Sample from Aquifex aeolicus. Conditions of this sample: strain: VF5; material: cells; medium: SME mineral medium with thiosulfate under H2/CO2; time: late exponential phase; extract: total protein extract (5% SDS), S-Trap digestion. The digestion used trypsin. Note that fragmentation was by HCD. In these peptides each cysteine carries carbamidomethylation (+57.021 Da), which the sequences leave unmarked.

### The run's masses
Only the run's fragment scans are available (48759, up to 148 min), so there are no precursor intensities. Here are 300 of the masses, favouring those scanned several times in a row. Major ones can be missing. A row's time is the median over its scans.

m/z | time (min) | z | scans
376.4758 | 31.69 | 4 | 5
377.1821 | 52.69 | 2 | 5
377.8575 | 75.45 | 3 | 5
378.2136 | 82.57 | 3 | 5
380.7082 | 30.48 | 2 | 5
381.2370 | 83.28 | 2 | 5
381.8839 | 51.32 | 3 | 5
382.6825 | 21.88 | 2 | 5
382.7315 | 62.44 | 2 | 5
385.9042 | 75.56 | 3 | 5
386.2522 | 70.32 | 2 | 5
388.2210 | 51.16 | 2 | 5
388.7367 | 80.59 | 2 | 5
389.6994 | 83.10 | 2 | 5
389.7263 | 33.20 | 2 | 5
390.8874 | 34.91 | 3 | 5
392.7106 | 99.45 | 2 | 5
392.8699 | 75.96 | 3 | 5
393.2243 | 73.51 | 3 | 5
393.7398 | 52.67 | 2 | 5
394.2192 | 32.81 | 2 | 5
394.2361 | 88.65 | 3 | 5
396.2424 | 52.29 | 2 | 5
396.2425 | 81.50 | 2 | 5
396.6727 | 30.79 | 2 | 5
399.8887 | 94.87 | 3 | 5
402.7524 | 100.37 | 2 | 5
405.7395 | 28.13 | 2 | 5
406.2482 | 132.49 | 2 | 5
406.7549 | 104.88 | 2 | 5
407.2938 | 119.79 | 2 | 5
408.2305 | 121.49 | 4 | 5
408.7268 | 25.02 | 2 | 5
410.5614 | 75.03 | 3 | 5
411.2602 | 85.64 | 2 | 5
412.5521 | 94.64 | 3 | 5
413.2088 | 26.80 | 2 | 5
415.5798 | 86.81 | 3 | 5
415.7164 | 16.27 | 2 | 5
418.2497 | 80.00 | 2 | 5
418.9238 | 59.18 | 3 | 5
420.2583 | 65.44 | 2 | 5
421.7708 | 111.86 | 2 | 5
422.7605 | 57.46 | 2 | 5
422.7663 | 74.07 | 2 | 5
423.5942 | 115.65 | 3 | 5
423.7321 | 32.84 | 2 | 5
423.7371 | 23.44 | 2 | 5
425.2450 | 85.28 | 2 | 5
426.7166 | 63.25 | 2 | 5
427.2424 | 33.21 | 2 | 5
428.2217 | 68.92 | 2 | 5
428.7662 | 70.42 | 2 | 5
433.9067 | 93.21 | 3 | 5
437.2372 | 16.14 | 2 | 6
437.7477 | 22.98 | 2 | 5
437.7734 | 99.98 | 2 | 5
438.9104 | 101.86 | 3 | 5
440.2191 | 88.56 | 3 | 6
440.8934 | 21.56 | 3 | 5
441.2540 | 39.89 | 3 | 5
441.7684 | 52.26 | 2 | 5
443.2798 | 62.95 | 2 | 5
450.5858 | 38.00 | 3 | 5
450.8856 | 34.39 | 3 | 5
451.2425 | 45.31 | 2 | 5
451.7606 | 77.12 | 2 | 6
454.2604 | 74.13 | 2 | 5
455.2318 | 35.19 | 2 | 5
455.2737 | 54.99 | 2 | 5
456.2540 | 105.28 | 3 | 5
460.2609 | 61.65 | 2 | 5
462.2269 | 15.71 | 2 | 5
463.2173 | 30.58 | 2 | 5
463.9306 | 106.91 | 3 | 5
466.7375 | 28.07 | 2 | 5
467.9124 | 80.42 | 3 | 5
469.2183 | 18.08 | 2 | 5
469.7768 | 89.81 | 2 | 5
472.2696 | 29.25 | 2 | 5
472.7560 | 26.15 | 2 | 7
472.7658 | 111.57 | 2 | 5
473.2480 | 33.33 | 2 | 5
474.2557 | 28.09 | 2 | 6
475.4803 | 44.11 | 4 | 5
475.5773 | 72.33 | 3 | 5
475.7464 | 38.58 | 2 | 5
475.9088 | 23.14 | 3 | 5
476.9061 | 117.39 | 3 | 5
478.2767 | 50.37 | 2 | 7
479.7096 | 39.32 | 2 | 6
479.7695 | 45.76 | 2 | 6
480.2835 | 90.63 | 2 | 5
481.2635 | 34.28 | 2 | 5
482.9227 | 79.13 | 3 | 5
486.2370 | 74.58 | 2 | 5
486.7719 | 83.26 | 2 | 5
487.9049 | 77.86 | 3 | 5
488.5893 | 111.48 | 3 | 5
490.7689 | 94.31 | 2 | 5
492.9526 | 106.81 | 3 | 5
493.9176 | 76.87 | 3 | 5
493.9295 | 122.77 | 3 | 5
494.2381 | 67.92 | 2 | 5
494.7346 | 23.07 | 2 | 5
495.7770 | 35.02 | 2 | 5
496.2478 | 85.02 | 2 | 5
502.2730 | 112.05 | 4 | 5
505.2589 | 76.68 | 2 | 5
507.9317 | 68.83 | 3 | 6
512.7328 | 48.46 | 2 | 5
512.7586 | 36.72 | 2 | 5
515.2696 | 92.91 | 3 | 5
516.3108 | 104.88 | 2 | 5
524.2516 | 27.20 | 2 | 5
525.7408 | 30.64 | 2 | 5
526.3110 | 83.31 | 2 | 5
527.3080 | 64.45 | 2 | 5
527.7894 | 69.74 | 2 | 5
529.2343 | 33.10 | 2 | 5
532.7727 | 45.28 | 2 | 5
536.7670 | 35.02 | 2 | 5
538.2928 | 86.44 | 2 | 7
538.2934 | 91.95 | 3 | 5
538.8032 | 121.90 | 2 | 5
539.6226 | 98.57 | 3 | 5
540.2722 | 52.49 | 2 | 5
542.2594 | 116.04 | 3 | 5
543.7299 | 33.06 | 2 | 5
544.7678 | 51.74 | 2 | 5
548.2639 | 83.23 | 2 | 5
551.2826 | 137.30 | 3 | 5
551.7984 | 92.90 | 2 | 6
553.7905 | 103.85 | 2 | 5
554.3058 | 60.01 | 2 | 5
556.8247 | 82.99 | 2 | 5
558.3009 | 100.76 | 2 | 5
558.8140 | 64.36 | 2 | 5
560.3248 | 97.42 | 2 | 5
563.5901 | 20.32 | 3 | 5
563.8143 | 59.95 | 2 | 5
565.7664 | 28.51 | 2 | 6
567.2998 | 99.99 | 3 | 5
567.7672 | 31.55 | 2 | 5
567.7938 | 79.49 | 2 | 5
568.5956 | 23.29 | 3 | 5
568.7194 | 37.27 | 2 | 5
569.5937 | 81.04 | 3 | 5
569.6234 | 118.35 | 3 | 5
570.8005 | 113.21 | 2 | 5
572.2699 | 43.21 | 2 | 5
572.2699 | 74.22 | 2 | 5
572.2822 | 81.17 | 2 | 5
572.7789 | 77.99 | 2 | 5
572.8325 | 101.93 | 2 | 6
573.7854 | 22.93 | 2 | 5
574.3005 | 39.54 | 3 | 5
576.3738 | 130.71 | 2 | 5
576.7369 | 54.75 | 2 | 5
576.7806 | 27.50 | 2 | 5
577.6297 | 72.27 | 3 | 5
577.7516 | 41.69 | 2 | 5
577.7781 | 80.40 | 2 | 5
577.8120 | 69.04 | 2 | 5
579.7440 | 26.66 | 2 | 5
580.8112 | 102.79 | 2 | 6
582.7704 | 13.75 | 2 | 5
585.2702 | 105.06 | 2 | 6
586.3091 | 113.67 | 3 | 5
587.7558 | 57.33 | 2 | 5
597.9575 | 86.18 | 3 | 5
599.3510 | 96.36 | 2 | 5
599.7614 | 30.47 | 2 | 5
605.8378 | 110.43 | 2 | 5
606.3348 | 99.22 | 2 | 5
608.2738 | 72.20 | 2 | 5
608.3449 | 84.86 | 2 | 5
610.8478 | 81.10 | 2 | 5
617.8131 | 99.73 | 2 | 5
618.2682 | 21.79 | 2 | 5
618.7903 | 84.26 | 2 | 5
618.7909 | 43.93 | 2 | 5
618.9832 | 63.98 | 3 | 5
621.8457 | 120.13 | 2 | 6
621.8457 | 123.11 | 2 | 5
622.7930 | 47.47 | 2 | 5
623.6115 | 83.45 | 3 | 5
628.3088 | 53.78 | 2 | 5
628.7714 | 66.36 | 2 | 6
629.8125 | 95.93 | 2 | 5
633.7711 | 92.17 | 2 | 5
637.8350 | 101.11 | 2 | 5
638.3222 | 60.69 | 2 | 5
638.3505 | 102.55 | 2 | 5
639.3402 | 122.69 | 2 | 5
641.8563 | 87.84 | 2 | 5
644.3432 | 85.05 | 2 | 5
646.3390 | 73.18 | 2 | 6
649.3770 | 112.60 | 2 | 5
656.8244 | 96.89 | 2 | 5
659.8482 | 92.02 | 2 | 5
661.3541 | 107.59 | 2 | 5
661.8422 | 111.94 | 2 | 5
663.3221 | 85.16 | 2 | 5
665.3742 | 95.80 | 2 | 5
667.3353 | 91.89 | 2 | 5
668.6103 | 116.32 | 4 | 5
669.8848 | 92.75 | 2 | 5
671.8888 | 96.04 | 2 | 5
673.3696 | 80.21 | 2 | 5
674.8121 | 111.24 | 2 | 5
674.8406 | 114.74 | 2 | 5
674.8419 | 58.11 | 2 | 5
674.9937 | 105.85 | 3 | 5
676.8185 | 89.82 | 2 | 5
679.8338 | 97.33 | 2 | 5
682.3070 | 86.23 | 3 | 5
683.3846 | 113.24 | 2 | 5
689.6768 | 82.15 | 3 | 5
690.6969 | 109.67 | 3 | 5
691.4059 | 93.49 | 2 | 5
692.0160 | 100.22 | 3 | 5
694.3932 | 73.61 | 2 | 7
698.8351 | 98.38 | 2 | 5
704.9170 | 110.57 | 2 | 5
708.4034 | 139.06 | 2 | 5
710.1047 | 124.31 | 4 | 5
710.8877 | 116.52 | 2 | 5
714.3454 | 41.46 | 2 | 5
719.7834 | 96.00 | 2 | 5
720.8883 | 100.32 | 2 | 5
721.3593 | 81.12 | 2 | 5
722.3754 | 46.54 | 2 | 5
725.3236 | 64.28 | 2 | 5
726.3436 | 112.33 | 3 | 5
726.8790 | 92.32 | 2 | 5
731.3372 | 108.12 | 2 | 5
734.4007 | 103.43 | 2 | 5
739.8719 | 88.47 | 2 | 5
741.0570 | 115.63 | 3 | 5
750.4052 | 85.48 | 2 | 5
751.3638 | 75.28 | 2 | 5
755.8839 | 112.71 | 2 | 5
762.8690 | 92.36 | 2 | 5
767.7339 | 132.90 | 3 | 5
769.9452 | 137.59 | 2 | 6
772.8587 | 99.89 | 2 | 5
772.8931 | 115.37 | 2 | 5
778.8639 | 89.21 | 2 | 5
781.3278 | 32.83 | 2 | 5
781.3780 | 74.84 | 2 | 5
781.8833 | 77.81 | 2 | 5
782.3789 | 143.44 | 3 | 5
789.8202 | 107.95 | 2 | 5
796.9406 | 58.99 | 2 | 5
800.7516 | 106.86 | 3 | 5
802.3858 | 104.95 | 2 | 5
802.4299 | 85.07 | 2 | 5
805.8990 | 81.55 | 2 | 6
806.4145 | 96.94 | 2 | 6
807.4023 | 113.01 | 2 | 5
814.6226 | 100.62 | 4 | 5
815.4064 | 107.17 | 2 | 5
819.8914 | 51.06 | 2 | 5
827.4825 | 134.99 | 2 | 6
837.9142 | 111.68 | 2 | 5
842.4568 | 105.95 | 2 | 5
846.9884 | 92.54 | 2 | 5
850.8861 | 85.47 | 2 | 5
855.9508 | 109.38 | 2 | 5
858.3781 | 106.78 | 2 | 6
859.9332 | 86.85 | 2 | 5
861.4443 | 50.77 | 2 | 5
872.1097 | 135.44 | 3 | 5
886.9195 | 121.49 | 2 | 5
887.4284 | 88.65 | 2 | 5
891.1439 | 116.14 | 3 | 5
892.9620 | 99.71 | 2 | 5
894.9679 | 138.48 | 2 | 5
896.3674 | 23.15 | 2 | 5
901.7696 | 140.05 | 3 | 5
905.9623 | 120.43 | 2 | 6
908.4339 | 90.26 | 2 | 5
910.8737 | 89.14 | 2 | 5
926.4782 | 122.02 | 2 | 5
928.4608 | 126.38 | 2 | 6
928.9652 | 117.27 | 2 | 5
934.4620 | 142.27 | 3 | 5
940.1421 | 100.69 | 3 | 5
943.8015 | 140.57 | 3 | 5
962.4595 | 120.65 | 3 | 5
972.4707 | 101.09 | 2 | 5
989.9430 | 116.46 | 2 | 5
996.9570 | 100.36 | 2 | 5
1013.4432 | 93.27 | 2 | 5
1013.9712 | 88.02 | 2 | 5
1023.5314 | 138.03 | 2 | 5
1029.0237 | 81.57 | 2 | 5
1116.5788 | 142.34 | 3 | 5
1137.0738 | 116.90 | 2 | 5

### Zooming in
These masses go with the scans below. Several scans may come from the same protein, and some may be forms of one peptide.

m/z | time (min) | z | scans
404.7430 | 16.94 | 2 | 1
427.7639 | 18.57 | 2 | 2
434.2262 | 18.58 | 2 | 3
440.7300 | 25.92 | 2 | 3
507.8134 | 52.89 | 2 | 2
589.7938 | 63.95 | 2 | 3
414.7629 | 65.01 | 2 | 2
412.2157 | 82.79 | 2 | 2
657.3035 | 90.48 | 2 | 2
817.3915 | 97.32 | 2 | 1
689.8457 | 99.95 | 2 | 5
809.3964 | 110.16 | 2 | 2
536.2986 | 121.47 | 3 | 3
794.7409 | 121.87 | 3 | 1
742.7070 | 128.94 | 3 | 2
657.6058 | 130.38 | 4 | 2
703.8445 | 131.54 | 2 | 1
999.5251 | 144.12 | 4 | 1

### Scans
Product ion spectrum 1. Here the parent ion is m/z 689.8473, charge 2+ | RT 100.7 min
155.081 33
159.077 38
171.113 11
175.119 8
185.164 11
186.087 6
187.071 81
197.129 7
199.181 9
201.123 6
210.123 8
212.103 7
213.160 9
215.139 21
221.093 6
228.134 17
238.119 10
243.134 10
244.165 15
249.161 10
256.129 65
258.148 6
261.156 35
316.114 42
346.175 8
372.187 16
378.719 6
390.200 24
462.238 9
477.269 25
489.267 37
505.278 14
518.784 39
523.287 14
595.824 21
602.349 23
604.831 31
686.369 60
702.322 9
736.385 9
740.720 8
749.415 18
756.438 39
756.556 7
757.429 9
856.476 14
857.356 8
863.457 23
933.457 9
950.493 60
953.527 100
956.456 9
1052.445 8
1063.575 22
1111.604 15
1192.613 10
Peak labels:
261.156	y2
390.200	y3
489.267	y4
602.349	y5
749.415	y6
863.457	y7
950.493	y8
1063.575	y9
1192.613	y10
187.071	b2
316.114	b3
372.187	y3-18
933.457	y8-17
523.287	y9-18^2
159.077	a2
Call: GEELSNFIVENK
Estimated confidence: confident
Could also be: none in contention
From: Periplasmic divalent cation tolerance protein (cutA, O67123)

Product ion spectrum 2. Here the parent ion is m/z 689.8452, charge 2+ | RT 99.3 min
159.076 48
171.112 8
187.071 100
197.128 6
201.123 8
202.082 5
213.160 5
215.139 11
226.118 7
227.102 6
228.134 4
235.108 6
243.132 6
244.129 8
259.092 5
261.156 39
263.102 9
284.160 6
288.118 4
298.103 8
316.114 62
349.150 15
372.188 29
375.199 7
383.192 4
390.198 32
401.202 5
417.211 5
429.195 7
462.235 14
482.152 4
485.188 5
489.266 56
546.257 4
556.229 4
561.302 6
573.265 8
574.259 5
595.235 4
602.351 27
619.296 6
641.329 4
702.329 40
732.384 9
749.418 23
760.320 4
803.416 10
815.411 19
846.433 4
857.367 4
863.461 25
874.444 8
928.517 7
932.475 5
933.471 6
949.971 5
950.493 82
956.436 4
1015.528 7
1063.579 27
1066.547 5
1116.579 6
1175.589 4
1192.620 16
Same precursor as scan 1. The peaks in common include that scan's y3, y4, y5, y6, y7, y8, y9 and y10.
Peak labels:
261.156	y2
390.198	y3
489.266	y4
602.351	y5
749.418	y6
863.461	y7
950.493	y8
1063.579	y9
1192.620	y10
187.071	b2
316.114	b3
429.195	b4
244.129	y2-17
372.188	y3-18
846.433	y7-17
932.475	y8-18
933.471	y8-17
1175.589	y10-17
298.103	b3-18
760.320	b7-17
159.076	a2
288.118	a3
401.202	a4
201.123	internal LS
202.082	internal SN
213.160	internal IV
215.139	internal EL-28
243.132	internal EL
259.092	internal EE
349.150	internal SNF
462.235	internal LSNF
Call: GEELSNFIVENK
Estimated confidence: confident
Could also be: none in contention
From: Periplasmic divalent cation tolerance protein (cutA, O67123)
Probable second peptide in the scan: GLGAGAKPEVGEEAALEDIDK, charge 3, m/z 690.35; its peaks: b2 171.112, b3 228.134, y5 619.296, y7 803.416, b12 1066.547

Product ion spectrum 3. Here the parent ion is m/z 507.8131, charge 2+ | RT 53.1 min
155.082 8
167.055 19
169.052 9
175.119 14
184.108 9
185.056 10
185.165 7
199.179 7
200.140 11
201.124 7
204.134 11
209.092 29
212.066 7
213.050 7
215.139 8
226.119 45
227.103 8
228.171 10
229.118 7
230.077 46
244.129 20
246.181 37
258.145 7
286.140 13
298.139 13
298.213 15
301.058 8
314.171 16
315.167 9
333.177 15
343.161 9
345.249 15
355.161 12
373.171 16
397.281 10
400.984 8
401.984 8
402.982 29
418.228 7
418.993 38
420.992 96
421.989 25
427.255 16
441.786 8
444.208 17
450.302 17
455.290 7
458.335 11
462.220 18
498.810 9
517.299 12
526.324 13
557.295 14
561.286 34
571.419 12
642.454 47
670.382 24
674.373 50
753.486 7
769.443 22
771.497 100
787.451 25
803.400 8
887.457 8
Peak labels:
246.181	y2
345.249	y3
458.335	y4
571.419	y5
642.454	y6
771.497	y7
450.302	y8^2
244.129	b2
373.171	b3
444.208	b4
557.295	b5
670.382	b6
769.443	b7
228.171	y2-18
753.486	y7-18
441.786	y8-17^2
226.119	b2-18
227.103	b2-17
355.161	b3-18
498.810	precursor-18^2
298.213	internal ALL
314.171	internal EAL
397.281	internal ALLV
427.255	internal EALL
Call: DKEALLVVK
Estimated confidence: confident
Could also be: none in contention
From: Periplasmic divalent cation tolerance protein (cutA, O67123)
Probable second peptide in the scan: DNILVEGEK, charge 2, m/z 508.77; its peaks: b2 230.077, y3 333.177, b3 343.161, y4 462.220, y5 561.286, y6 674.373, y7 787.451

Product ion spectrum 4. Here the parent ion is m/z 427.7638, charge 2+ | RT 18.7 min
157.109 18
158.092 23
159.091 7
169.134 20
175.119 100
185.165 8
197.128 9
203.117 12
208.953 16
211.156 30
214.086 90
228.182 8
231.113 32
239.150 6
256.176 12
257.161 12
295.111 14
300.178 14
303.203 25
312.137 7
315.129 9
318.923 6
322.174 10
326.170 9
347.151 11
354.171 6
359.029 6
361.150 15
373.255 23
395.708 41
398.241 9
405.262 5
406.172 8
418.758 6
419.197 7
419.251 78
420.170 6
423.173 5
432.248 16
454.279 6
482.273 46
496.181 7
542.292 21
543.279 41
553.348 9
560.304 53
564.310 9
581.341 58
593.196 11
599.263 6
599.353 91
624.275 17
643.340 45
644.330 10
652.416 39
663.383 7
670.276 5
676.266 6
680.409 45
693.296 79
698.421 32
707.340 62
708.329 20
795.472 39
Peak labels:
175.119	y1
373.255	y3
599.353	y5
300.178	y5^2
698.421	y6
256.176	b2
482.273	b4
581.341	b5
680.409	b6
157.109	y1-18
158.092	y1-17
257.161	y2-17
239.150	b2-17
564.310	b5-17
663.383	b6-17
228.182	a2
454.279	a4
553.348	a5
652.416	a6
418.758	precursor-18^2
419.251	precursor-17^2
326.170	internal VPE
Call: RVPEVVR
Estimated confidence: probable
Could also be: none in contention
From: Thiamine-phosphate synthase 1 (thiE1, O66833)

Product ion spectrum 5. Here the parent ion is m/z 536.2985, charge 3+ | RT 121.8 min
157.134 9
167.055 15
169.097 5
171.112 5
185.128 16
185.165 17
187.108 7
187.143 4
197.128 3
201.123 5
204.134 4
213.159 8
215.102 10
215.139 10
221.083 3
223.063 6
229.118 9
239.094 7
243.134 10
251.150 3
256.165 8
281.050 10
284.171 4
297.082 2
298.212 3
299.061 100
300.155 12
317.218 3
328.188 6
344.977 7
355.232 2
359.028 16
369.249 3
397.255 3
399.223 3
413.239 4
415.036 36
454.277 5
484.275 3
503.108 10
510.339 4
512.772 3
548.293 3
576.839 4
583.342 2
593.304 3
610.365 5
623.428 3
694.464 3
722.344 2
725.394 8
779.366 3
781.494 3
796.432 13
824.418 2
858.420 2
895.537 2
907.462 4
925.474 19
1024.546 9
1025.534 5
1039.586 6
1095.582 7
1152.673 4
Peak labels:
204.134	y2
317.218	y3
454.277	y4
610.365	y6
725.394	y7
796.432	y8
925.474	y9
1024.546	y10
512.772	y10^2
1095.582	y11
548.293	y11^2
215.102	b2
328.188	b3
399.223	b4
583.342	b6
907.462	y9-18
187.108	a2
256.165	internal ALA
298.212	internal LAL
300.155	internal DLA
355.232	internal ALAV
369.249	internal LALA
413.239	internal DLAL
Call: VDLALAVEADGVHIGK
Estimated confidence: confident
Could also be: none in contention
From: Thiamine-phosphate synthase 1 (thiE1, O66833)

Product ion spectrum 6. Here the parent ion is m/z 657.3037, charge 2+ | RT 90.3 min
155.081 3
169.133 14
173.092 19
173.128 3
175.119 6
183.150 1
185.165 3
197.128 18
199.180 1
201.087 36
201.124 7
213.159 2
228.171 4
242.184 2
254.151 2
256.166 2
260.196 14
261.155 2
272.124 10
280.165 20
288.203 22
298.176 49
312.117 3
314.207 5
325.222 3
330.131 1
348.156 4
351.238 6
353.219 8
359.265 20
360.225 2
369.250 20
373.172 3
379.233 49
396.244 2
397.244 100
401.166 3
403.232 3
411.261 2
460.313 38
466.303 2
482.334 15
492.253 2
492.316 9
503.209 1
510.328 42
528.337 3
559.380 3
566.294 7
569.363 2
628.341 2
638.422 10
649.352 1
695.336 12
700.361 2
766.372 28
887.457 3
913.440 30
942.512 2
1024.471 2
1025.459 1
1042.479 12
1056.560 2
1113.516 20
Peak labels:
175.119	y1
288.203	y2
403.232	y3
566.294	y4
695.336	y5
766.372	y6
913.440	y7
1042.479	y8
1113.516	y9
201.087	b2
272.124	b3
401.166	b4
1024.471	y8-18
1025.459	y8-17
173.092	a2
373.172	a4
312.117	internal EAE-18
330.131	internal EAE
348.156	internal AEF
Call: AEAEFAEYDLR
Estimated confidence: confident
Could also be: none in contention
From: Organic solvent tolerance-like N-terminal domain-containing protein (aq_2173, O67922)

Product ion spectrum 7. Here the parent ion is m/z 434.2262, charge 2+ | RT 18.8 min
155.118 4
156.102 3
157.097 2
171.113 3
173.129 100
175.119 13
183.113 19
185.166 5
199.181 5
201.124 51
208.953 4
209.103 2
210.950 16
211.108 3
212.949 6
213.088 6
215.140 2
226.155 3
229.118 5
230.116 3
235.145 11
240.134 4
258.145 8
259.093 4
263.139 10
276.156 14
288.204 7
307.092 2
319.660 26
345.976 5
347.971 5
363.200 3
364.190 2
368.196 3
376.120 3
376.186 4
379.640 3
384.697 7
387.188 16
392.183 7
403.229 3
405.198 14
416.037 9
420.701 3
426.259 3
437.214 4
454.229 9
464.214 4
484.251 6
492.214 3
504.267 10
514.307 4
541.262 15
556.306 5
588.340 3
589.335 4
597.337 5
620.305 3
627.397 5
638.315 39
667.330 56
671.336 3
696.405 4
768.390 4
Peak labels:
276.156	y2
405.198	y3
504.267	y4
667.330	y5
201.124	b2
364.190	b3
258.145	y2-18
387.188	y3-18
183.113	b2-18
173.129	a2
211.108	internal VE-18
229.118	internal VE
235.145	internal VY-28
259.093	internal EE
263.139	internal VY
392.183	internal YVE
Call: TVYVEEK
Estimated confidence: confident
Could also be: none in contention
From: Organic solvent tolerance-like N-terminal domain-containing protein (aq_2173, O67922)

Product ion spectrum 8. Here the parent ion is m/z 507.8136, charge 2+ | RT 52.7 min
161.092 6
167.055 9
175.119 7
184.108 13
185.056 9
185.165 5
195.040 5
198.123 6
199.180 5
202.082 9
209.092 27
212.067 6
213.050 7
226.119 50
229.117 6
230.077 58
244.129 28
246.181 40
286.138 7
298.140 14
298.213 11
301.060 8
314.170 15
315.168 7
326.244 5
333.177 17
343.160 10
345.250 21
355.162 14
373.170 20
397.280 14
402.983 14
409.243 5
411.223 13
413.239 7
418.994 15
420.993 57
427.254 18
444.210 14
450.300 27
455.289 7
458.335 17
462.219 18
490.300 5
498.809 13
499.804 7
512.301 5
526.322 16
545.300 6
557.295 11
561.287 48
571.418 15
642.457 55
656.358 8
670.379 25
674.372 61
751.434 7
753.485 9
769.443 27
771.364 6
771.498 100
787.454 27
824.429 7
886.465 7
Same precursor as scan 3 and at about the same time. Recurring here: that scan's b7, y2, y3, y4, y5, y6, y7 and y8^2.
Peak labels:
246.181	y2
345.250	y3
458.335	y4
571.418	y5
642.457	y6
771.498	y7
450.300	y8^2
244.129	b2
373.170	b3
444.210	b4
557.295	b5
670.379	b6
769.443	b7
753.485	y7-18
226.119	b2-18
355.162	b3-18
751.434	b7-18
498.809	precursor-18^2
298.213	internal ALL
314.170	internal EAL
326.244	internal LLV
397.280	internal ALLV
427.254	internal EALL
Call: DKEALLVVK
Estimated confidence: confident
Could also be: none in contention
From: Periplasmic divalent cation tolerance protein (cutA, O67123)
Probable second peptide in the scan: DNILVEGEK, charge 2, m/z 508.77; its peaks: b2 230.077, y3 333.177, b3 343.160, y4 462.219, y5 561.287, y6 674.372, y7 787.454

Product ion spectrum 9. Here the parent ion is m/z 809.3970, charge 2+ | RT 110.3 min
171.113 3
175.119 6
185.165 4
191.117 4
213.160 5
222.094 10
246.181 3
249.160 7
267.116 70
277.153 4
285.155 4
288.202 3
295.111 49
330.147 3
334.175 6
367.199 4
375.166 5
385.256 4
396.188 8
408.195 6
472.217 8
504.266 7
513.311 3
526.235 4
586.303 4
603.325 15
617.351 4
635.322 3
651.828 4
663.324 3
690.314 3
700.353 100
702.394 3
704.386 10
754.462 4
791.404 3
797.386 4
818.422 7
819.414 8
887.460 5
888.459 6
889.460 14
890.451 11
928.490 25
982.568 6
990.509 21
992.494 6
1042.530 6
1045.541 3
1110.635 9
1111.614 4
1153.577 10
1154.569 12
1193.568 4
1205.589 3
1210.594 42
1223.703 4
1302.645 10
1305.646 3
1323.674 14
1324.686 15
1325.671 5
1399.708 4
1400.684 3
Peak labels:
246.181	y2
504.266	y4
617.351	y5
704.386	y6
818.422	y7
889.460	y8
990.509	y9
1153.577	y10
1210.594	y11
1323.674	y12
295.111	b2
408.195	b3
1193.568	y11-17
267.116	a2
171.113	internal IG
249.160	internal YI-28
277.153	internal YI
334.175	internal YIG
1324.686	y12 13C
Call: MYIGYTANSLEEVK
Estimated confidence: confident
Could also be: none in contention
From: Thiamine-phosphate synthase 1 (thiE1, O66833)

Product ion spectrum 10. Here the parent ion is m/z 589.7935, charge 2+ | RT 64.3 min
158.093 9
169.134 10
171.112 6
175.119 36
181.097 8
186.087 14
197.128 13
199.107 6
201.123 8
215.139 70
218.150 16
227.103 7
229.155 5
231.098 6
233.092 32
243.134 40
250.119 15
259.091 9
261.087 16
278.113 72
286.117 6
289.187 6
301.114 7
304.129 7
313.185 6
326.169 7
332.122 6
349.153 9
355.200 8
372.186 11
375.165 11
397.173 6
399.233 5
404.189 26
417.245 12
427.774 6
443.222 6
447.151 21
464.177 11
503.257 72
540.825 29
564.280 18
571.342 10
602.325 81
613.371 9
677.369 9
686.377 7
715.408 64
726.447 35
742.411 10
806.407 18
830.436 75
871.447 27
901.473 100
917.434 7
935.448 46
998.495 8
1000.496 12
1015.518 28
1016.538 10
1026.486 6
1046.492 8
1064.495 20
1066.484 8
Peak labels:
175.119	y1
404.189	y3
503.257	y4
602.325	y5
715.408	y6
830.436	y7
901.473	y8
1015.518	y9
278.113	b2
349.153	b3
464.177	b4
158.093	y1-17
998.495	y9-17
261.087	b2-17
332.122	b3-17
447.151	b4-17
250.119	a2
186.087	internal NA
301.114	internal NAD
313.185	internal VVN
Call: YNADLVVNDR
Estimated confidence: confident
Could also be: none in contention
From: Thiamine-phosphate synthase 1 (thiE1, O66833)

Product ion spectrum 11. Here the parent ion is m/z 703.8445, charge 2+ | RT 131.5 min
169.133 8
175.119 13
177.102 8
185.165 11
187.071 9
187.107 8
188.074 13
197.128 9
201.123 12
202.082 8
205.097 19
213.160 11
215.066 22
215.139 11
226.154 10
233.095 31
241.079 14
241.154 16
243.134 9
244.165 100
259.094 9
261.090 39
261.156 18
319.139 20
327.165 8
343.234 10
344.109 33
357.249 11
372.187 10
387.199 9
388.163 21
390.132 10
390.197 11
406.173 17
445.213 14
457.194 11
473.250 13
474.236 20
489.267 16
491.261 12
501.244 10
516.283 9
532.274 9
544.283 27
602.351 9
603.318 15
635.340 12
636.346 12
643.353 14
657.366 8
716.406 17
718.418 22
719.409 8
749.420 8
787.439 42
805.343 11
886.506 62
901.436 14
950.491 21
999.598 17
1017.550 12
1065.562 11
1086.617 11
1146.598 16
Against scan 1, this peptide measures about 27.99 Da heavier. Recurring here: that scan's y2, y3, y4, y5, y6 and y8. Shifted by that mass: that scan's b2 to 215.066, b3 to 344.109.
Peak labels:
261.156	y2
390.197	y3
489.267	y4
602.351	y5
749.420	y6
950.491	y8
215.066	b2
344.109	b3
457.194	b4
805.343	b7
372.187	y3-18
187.071	a2
Call: [Formyl]-GEELSNFIVENK
Estimated confidence: probable
Could also be: none in contention
From: Periplasmic divalent cation tolerance protein (cutA, O67123)

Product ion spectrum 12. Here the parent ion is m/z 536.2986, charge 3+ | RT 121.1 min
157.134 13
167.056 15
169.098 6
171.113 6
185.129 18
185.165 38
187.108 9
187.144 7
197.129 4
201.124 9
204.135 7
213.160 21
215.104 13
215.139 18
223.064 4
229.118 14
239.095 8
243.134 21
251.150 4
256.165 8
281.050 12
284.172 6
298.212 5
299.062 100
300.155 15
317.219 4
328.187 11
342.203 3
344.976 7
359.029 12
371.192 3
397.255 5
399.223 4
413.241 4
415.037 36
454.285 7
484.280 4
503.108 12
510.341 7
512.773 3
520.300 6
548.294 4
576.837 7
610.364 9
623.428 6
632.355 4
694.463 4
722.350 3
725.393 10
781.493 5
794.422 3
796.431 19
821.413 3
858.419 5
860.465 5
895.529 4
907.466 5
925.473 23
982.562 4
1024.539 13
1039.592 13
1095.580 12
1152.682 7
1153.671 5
Same precursor as scan 5. Recurring here: scan 5's y6, y7, y8, y9, y10, y10^2, y11 and y11^2.
Peak labels:
204.135	y2
317.219	y3
610.364	y6
725.393	y7
796.431	y8
925.473	y9
1024.539	y10
512.773	y10^2
1095.580	y11
548.294	y11^2
215.104	b2
328.187	b3
399.223	b4
907.466	y9-18
187.108	a2
256.165	internal ALA
298.212	internal LAL
300.155	internal DLA
371.192	internal AVEA
413.241	internal DLAL
Call: VDLALAVEADGVHIGK
Estimated confidence: confident
Could also be: none in contention
From: Thiamine-phosphate synthase 1 (thiE1, O66833)

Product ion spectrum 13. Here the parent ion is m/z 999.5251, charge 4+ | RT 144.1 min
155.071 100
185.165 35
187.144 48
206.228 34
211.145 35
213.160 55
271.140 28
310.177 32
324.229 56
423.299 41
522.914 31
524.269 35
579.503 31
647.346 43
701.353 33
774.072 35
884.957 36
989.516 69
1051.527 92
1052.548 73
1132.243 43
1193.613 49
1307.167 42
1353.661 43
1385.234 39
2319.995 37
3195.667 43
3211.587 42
Peak labels: -
Call: no confident match

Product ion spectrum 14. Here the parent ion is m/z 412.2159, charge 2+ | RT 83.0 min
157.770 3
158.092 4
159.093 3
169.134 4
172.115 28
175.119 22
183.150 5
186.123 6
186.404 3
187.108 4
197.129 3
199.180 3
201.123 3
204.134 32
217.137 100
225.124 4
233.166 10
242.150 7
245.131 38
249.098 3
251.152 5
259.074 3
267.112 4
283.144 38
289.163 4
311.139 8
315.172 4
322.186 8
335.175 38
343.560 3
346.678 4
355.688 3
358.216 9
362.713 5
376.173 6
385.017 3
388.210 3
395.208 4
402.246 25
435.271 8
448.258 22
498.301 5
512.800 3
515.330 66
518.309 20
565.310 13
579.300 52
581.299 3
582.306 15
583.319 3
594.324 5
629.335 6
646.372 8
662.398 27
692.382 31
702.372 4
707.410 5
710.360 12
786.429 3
Peak labels:
204.134	y2
335.175	y3
448.258	y4
579.300	y5
692.382	y6
245.131	b2
376.173	b3
186.123	y2-18
187.108	y2-17
217.137	a2
358.216	internal LML
Call: MLMLMGK
Estimated confidence: confident
Could also be: none in contention
From: Thiamine-phosphate synthase 1 (thiE1, O66833)

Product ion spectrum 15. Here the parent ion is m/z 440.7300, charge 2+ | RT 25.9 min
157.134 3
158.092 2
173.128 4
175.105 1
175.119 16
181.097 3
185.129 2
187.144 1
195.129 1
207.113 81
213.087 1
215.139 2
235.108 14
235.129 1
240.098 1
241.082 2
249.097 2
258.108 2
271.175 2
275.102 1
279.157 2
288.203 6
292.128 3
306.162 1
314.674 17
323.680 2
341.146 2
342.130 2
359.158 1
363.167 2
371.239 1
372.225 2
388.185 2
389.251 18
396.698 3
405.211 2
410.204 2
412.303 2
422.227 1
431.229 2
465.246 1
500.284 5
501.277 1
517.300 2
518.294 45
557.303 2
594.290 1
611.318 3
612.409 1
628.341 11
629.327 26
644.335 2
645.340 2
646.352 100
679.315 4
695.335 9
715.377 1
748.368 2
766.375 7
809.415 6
Peak labels:
175.119	y1
288.203	y2
389.251	y3
518.294	y4
646.352	y5
323.680	y5^2
809.415	y6
405.211	y6^2
235.108	b2
363.167	b3
158.092	y1-17
271.175	y2-17
371.239	y3-18
372.225	y3-17
500.284	y4-18
628.341	y5-18
629.327	y5-17
314.674	y5-18^2
396.698	y6-17^2
207.113	a2
187.144	internal TL-28
215.139	internal TL
240.098	internal QE-18
258.108	internal QE
292.128	internal YQ
341.146	internal QET-18
359.158	internal QET
Call: AYQETLR
Estimated confidence: confident
Could also be: none in contention
From: Thiamine-phosphate synthase 1 (thiE1, O66833)

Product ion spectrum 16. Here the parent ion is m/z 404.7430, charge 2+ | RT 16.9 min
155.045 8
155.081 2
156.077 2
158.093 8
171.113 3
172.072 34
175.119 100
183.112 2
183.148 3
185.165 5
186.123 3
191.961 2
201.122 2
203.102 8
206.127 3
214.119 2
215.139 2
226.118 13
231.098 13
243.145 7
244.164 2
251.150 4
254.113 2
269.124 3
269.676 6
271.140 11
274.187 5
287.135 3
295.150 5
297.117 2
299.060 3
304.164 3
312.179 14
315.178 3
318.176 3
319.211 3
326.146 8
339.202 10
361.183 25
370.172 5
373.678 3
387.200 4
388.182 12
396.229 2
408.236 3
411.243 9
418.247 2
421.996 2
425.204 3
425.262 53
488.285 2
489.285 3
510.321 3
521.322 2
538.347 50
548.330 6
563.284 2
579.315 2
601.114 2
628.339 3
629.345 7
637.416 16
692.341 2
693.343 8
Peak labels:
175.119	y1
312.179	y2
425.262	y3
538.347	y4
269.676	y4^2
637.416	y5
319.211	y5^2
172.072	b2
271.140	b3
158.093	y1-17
295.150	y2-17
408.236	y3-17
521.322	y4-17
155.045	b2-17
254.113	b3-17
243.145	a3
396.229	precursor-17^2
186.123	internal NV-28
214.119	internal NV
251.150	internal LH
Call: GNVILHR
Estimated confidence: confident
Could also be: none in contention
From: Organic solvent tolerance-like N-terminal domain-containing protein (aq_2173, O67922)

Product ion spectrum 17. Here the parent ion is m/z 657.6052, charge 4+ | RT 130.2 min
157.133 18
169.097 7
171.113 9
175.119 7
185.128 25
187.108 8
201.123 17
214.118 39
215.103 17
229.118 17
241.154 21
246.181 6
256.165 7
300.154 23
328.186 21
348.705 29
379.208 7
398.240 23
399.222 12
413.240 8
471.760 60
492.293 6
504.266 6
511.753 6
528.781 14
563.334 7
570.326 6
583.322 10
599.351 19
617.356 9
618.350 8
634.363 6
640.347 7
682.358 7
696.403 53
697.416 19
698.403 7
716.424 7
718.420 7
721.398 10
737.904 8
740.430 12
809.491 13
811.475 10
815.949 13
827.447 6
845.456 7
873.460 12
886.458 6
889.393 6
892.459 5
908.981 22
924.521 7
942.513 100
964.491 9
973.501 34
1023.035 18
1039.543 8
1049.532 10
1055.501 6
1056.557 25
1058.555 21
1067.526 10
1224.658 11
Against scan 12, this peptide measures about 1020.52 Da heavier. The peaks in common include scan 12's b2, b3 and b4. Shifted by that mass, divided by the ion's charge: that scan's y2 to 1224.658 (y11 here), y10^2 to 1023.035 (y19^2 here), y11^2 to 1058.555 (y20^2 here).
Peak labels:
175.119	y1
599.351	y5
696.403	y6
348.705	y6^2
809.491	y7
924.521	y8
1039.543	y9
1224.658	y11
737.904	y13^2
815.949	y15^2
873.460	y16^2
908.981	y17^2
973.501	y18^2
1023.035	y19^2
682.358	y19^3
1058.555	y20^2
215.103	b2
328.186	b3
399.222	b4
964.491	y18-18^2
187.108	a2
256.165	internal ALA
300.154	internal DLA
413.240	internal DLAL
Call: VDLALAVEADGVHIGKDDLPPEVVR
Estimated confidence: confident
Could also be: none in contention
From: Thiamine-phosphate synthase 1 (thiE1, O66833)

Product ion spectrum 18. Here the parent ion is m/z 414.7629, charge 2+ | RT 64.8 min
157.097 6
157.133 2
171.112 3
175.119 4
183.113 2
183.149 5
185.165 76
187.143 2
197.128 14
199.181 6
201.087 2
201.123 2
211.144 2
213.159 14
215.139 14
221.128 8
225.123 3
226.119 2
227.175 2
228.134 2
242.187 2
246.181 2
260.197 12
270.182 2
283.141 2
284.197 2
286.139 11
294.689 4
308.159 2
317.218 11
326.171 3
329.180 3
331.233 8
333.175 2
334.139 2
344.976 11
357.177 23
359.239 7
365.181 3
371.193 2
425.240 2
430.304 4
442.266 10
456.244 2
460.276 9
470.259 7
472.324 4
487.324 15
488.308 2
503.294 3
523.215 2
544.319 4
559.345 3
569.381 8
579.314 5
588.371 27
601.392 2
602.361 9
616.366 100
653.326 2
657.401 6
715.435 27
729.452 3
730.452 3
Peak labels:
260.197	y2
331.233	y3
460.276	y4
559.345	y5
616.366	y6
715.435	y7
213.159	b2
270.182	b3
442.266	y4-18
185.165	a2
242.187	a3
157.097	internal VG
201.087	internal EA
286.139	internal GVE
357.177	internal GVEA
Call: LVGVEALK
Estimated confidence: confident
Could also be: none in contention
From: Thiamine-phosphate synthase 1 (thiE1, O66833)
Probable second peptide in the scan: EITGLGLK, charge 2, m/z 415.75; its peaks: y3 317.218, y4 430.304, y5 487.324, y6 588.371

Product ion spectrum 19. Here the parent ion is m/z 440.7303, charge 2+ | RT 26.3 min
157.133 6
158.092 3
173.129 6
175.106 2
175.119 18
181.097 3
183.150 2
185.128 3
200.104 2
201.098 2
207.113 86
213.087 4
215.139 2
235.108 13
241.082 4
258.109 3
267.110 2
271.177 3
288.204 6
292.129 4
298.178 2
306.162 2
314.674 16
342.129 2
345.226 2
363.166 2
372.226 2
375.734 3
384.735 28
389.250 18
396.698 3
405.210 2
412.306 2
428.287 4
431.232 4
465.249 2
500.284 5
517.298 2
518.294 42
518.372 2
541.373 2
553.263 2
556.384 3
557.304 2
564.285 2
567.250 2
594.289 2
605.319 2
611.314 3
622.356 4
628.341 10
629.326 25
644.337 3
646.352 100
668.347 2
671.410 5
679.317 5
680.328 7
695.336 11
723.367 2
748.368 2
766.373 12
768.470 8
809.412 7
Same precursor as scan 15 and at about the same time. Recurring here: that scan's b3, y1, y2, y3, y4, y5, y6 and y6^2.
Peak labels:
175.119	y1
288.204	y2
389.250	y3
518.294	y4
646.352	y5
809.412	y6
405.210	y6^2
235.108	b2
363.166	b3
158.092	y1-17
271.177	y2-17
372.226	y3-17
500.284	y4-18
628.341	y5-18
629.326	y5-17
314.674	y5-18^2
396.698	y6-17^2
207.113	a2
215.139	internal TL
258.109	internal QE
292.129	internal YQ
Call: AYQETLR
Estimated confidence: confident
Could also be: none in contention
From: Thiamine-phosphate synthase 1 (thiE1, O66833)
Probable second peptide in the scan: LPDKPAIK, charge 2, m/z 441.28; its peaks: y4 428.287, y5 556.384, b6 622.356, y6 671.410

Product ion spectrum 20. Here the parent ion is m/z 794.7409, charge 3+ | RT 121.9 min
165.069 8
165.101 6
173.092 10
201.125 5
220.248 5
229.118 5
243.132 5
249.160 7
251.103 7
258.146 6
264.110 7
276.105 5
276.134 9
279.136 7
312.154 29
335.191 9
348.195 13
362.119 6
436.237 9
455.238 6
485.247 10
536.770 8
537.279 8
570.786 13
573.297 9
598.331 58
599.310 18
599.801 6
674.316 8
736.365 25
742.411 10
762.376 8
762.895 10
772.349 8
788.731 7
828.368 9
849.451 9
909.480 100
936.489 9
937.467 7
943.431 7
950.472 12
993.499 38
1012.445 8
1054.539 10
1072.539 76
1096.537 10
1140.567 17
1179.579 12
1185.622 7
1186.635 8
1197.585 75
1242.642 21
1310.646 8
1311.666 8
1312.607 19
Peak labels:
335.191	y3
436.237	y4
573.297	y5
736.365	y6
849.451	y7
936.489	y8
993.499	y9
1140.567	y10
570.786	y10^2
1197.585	y11
485.247	b4
598.331	b5
348.195	b6^2
909.480	b8
455.238	b8^2
1072.539	b9
536.770	b9^2
1185.622	b10
1242.642	b11
1179.579	y11-18
1054.539	b9-18
788.731	precursor-18^3
201.125	internal SI
243.132	internal EL
258.146	internal GSI
312.154	internal PVD
1186.635	b10 13C
Call: RAQELPVDYIGFGSIYHTSTK
Estimated confidence: confident
Could also be: none in contention
From: Thiamine-phosphate synthase 1 (thiE1, O66833)

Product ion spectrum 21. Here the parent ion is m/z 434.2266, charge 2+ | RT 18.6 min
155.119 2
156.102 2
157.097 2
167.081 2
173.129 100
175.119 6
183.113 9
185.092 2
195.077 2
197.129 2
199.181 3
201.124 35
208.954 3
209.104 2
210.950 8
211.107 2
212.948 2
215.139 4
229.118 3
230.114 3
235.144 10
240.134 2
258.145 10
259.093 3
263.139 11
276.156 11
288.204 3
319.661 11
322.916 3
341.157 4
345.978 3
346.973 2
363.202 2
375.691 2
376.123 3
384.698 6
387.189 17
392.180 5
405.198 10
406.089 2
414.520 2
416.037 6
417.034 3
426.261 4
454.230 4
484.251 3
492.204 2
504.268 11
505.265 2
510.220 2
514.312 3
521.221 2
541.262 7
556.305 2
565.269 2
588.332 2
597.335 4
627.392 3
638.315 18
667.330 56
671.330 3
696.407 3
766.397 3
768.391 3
The same precursor as scan 7 and at about the same time. The peaks in common include that scan's b2, y2, y3, y4 and y5.
Peak labels:
276.156	y2
405.198	y3
504.268	y4
667.330	y5
766.397	y6
201.124	b2
258.145	y2-18
387.189	y3-18
183.113	b2-18
173.129	a2
211.107	internal VE-18
229.118	internal VE
235.144	internal VY-28
259.093	internal EE
263.139	internal VY
392.180	internal YVE
521.221	internal YVEE
Call: TVYVEEK
Estimated confidence: confident
Could also be: none in contention
From: Organic solvent tolerance-like N-terminal domain-containing protein (aq_2173, O67922)

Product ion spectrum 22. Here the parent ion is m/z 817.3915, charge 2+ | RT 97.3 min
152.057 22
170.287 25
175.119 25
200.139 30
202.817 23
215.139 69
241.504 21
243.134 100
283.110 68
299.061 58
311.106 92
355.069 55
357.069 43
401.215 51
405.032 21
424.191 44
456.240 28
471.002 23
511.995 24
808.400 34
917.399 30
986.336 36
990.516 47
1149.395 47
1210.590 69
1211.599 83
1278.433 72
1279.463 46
Relative to scan 9, this peptide measures about 15.99 Da heavier. The peaks in common include scan 9's y9 and y11. Moved by the same mass: scan 9's b2 to 311.106, b3 to 424.191.
Peak labels:
990.516	y9
1210.590	y11
311.106	b2
424.191	b3
283.110	a2
808.400	precursor-18^2
1211.599	y11 13C
Call: M[Oxidation]YIGYTANSLEEVK
Estimated confidence: possible
Could also be: none in contention
From: Thiamine-phosphate synthase 1 (thiE1, O66833), if the peptide is right

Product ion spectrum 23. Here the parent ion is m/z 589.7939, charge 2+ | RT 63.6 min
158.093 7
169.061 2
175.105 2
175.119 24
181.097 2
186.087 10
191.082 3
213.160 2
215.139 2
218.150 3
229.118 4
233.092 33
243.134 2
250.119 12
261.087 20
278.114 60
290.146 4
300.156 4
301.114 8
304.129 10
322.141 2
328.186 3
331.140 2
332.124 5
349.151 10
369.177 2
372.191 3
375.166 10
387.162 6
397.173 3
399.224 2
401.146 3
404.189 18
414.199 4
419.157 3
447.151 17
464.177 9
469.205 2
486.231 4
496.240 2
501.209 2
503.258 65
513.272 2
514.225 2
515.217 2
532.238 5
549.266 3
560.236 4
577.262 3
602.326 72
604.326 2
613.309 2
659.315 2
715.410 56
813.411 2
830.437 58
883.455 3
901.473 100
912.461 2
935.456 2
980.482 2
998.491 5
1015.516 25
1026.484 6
Same precursor as scan 10. Recurring here: scan 10's y1, y3, y4, y5, y6, y7, y8 and y9.
Peak labels:
175.119	y1
290.146	y2
404.189	y3
503.258	y4
602.326	y5
715.410	y6
830.437	y7
901.473	y8
1015.516	y9
278.114	b2
349.151	b3
464.177	b4
577.262	b5
158.093	y1-17
387.162	y3-17
486.231	y4-17
813.411	y7-17
883.455	y8-18
998.491	y9-17
261.087	b2-17
331.140	b3-18
332.124	b3-17
447.151	b4-17
560.236	b5-17
250.119	a2
549.266	a5
186.087	internal NA
213.160	internal LV
229.118	internal DL
300.156	internal ADL
301.114	internal NAD
328.186	internal DLV
399.224	internal ADLV
414.199	internal NADL
Call: YNADLVVNDR
Estimated confidence: confident
Could also be: none in contention
From: Thiamine-phosphate synthase 1 (thiE1, O66833)

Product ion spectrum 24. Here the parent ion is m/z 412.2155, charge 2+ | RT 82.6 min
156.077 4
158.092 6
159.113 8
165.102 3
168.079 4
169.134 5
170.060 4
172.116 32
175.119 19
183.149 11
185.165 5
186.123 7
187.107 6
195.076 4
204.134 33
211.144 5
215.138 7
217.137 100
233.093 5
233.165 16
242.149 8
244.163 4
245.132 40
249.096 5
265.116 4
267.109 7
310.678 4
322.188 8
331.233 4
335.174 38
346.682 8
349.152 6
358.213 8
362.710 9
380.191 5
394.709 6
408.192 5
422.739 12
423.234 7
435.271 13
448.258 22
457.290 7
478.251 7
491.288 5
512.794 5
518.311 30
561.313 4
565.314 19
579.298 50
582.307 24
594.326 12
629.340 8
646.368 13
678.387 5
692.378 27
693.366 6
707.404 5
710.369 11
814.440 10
Same precursor as scan 14 and at about the same time. Shared peaks include scan 14's b2, y2, y3, y4, y5 and y6.
Peak labels:
204.134	y2
335.174	y3
448.258	y4
579.298	y5
692.378	y6
245.132	b2
186.123	y2-18
187.107	y2-17
217.137	a2
358.213	internal LML
Call: MLMLMGK
Estimated confidence: confident
Could also be: none in contention
From: Thiamine-phosphate synthase 1 (thiE1, O66833)

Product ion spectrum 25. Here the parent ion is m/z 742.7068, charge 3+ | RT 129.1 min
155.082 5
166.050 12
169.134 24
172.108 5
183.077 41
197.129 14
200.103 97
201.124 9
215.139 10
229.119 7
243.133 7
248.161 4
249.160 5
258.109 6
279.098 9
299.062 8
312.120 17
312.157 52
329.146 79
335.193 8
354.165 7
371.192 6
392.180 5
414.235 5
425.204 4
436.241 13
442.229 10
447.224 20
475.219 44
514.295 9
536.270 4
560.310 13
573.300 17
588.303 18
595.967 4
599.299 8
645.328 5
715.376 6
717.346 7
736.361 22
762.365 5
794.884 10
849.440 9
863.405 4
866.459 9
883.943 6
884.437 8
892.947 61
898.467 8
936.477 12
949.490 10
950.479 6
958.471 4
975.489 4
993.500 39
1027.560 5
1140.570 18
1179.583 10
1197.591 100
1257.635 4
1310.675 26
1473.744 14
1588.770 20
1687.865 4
Relative to scan 20, this peptide measures about 156.10 Da lighter. Recurring here: that scan's y4, y5, y6, y7, y8, y9, y10 and y11. Shifted by that mass: scan 20's b4 to 329.146 (b3 here), b5 to 442.229 (b4 here).
Peak labels:
248.161	y2
335.193	y3
436.241	y4
573.300	y5
736.361	y6
849.440	y7
936.477	y8
993.500	y9
1140.570	y10
1197.591	y11
599.299	y11^2
1310.675	y12
1473.744	y13
1588.770	y14
794.884	y14^2
892.947	y16^2
949.490	y17^2
200.103	b2
329.146	b3
442.229	b4
975.489	y9-18
1179.583	y11-18
883.943	y16-18^2
884.437	y16-17^2
183.077	b2-17
312.120	b3-17
425.204	b4-17
172.108	a2
414.235	a4
169.134	internal PV-28
197.129	internal PV
201.124	internal SI
215.139	internal EL-28
243.133	internal EL
258.109	internal QE
279.098	internal DY
312.157	internal PVD
371.192	internal QEL
392.180	internal DYI
475.219	internal PVDY
588.303	internal PVDYI
645.328	internal PVDYIG
Call: AQELPVDYIGFGSIYHTSTK
Estimated confidence: confident
Could also be: none in contention
From: Thiamine-phosphate synthase 1 (thiE1, O66833)

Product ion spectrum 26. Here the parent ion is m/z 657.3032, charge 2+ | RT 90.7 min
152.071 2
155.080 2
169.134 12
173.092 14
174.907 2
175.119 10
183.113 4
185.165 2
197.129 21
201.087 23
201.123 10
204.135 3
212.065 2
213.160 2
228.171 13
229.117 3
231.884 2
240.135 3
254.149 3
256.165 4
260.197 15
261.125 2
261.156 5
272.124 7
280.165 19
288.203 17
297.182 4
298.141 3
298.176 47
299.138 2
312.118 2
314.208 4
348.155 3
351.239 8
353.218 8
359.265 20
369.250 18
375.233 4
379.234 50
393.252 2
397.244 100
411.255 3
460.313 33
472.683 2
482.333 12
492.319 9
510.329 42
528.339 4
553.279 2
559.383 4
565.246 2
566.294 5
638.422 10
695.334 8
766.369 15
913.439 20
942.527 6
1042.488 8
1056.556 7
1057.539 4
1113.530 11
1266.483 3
The same precursor as scan 6 and at about the same time. Shared peaks include that scan's y1, y2, y4, y5, y6, y7, y8 and y9.
Peak labels:
175.119	y1
288.203	y2
566.294	y4
695.334	y5
766.369	y6
913.439	y7
1042.488	y8
1113.530	y9
201.087	b2
272.124	b3
173.092	a2
Call: AEAEFAEYDLR
Estimated confidence: confident
Could also be: none in contention
From: Organic solvent tolerance-like N-terminal domain-containing protein (aq_2173, O67922)

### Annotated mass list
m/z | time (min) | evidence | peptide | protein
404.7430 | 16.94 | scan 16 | GNVILHR | Organic solvent tolerance-like N-terminal domain-containing protein (O67922)
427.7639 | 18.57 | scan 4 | RVPEVVR | thiE1
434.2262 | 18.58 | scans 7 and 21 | TVYVEEK | Organic solvent tolerance-like N-terminal domain-containing protein (O67922)
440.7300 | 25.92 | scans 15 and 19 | AYQETLR | thiE1
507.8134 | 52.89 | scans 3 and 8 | DKEALLVVK | cutA
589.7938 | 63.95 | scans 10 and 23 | YNADLVVNDR | thiE1
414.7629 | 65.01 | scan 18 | LVGVEALK | thiE1
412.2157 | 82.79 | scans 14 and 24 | MLMLMGK | thiE1
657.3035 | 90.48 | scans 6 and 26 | AEAEFAEYDLR | Organic solvent tolerance-like N-terminal domain-containing protein (O67922)
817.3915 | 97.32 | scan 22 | M[Oxidation]YIGYTANSLEEVK (uncertain) | thiE1, if the peptide is right
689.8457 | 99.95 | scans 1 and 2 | GEELSNFIVENK | cutA
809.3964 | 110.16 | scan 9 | MYIGYTANSLEEVK | thiE1
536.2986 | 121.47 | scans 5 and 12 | VDLALAVEADGVHIGK | thiE1
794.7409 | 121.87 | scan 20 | RAQELPVDYIGFGSIYHTSTK | thiE1
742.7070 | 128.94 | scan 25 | AQELPVDYIGFGSIYHTSTK | thiE1
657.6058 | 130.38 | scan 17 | VDLALAVEADGVHIGKDDLPPEVVR | thiE1
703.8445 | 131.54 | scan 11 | [Formyl]-GEELSNFIVENK | cutA
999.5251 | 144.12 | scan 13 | unknown | -

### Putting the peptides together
- Scans 1, 2, 3, 8 and 11: 2 peptides of Periplasmic divalent cation tolerance protein (cutA, O67123). These scans cover residues 16-27 and 51-59 of its 104 residues.
- Scans 4, 5, 9, 10, 12, 14, 15, 17, 18, 19, 20, 23, 24 and 25: 10 peptides of Thiamine-phosphate synthase 1 (thiE1, O66833). These scans cover residues 60-94, 101-135, 140-147, 167-173 and 201-214 of its 215 residues. Scan 22 may belong here too.
- Scans 6, 7, 16, 21 and 26: 3 peptides of Organic solvent tolerance-like N-terminal domain-containing protein (aq_2173, O67922). These scans cover residues 39-45, 83-93 and 137-143 of its 144 residues.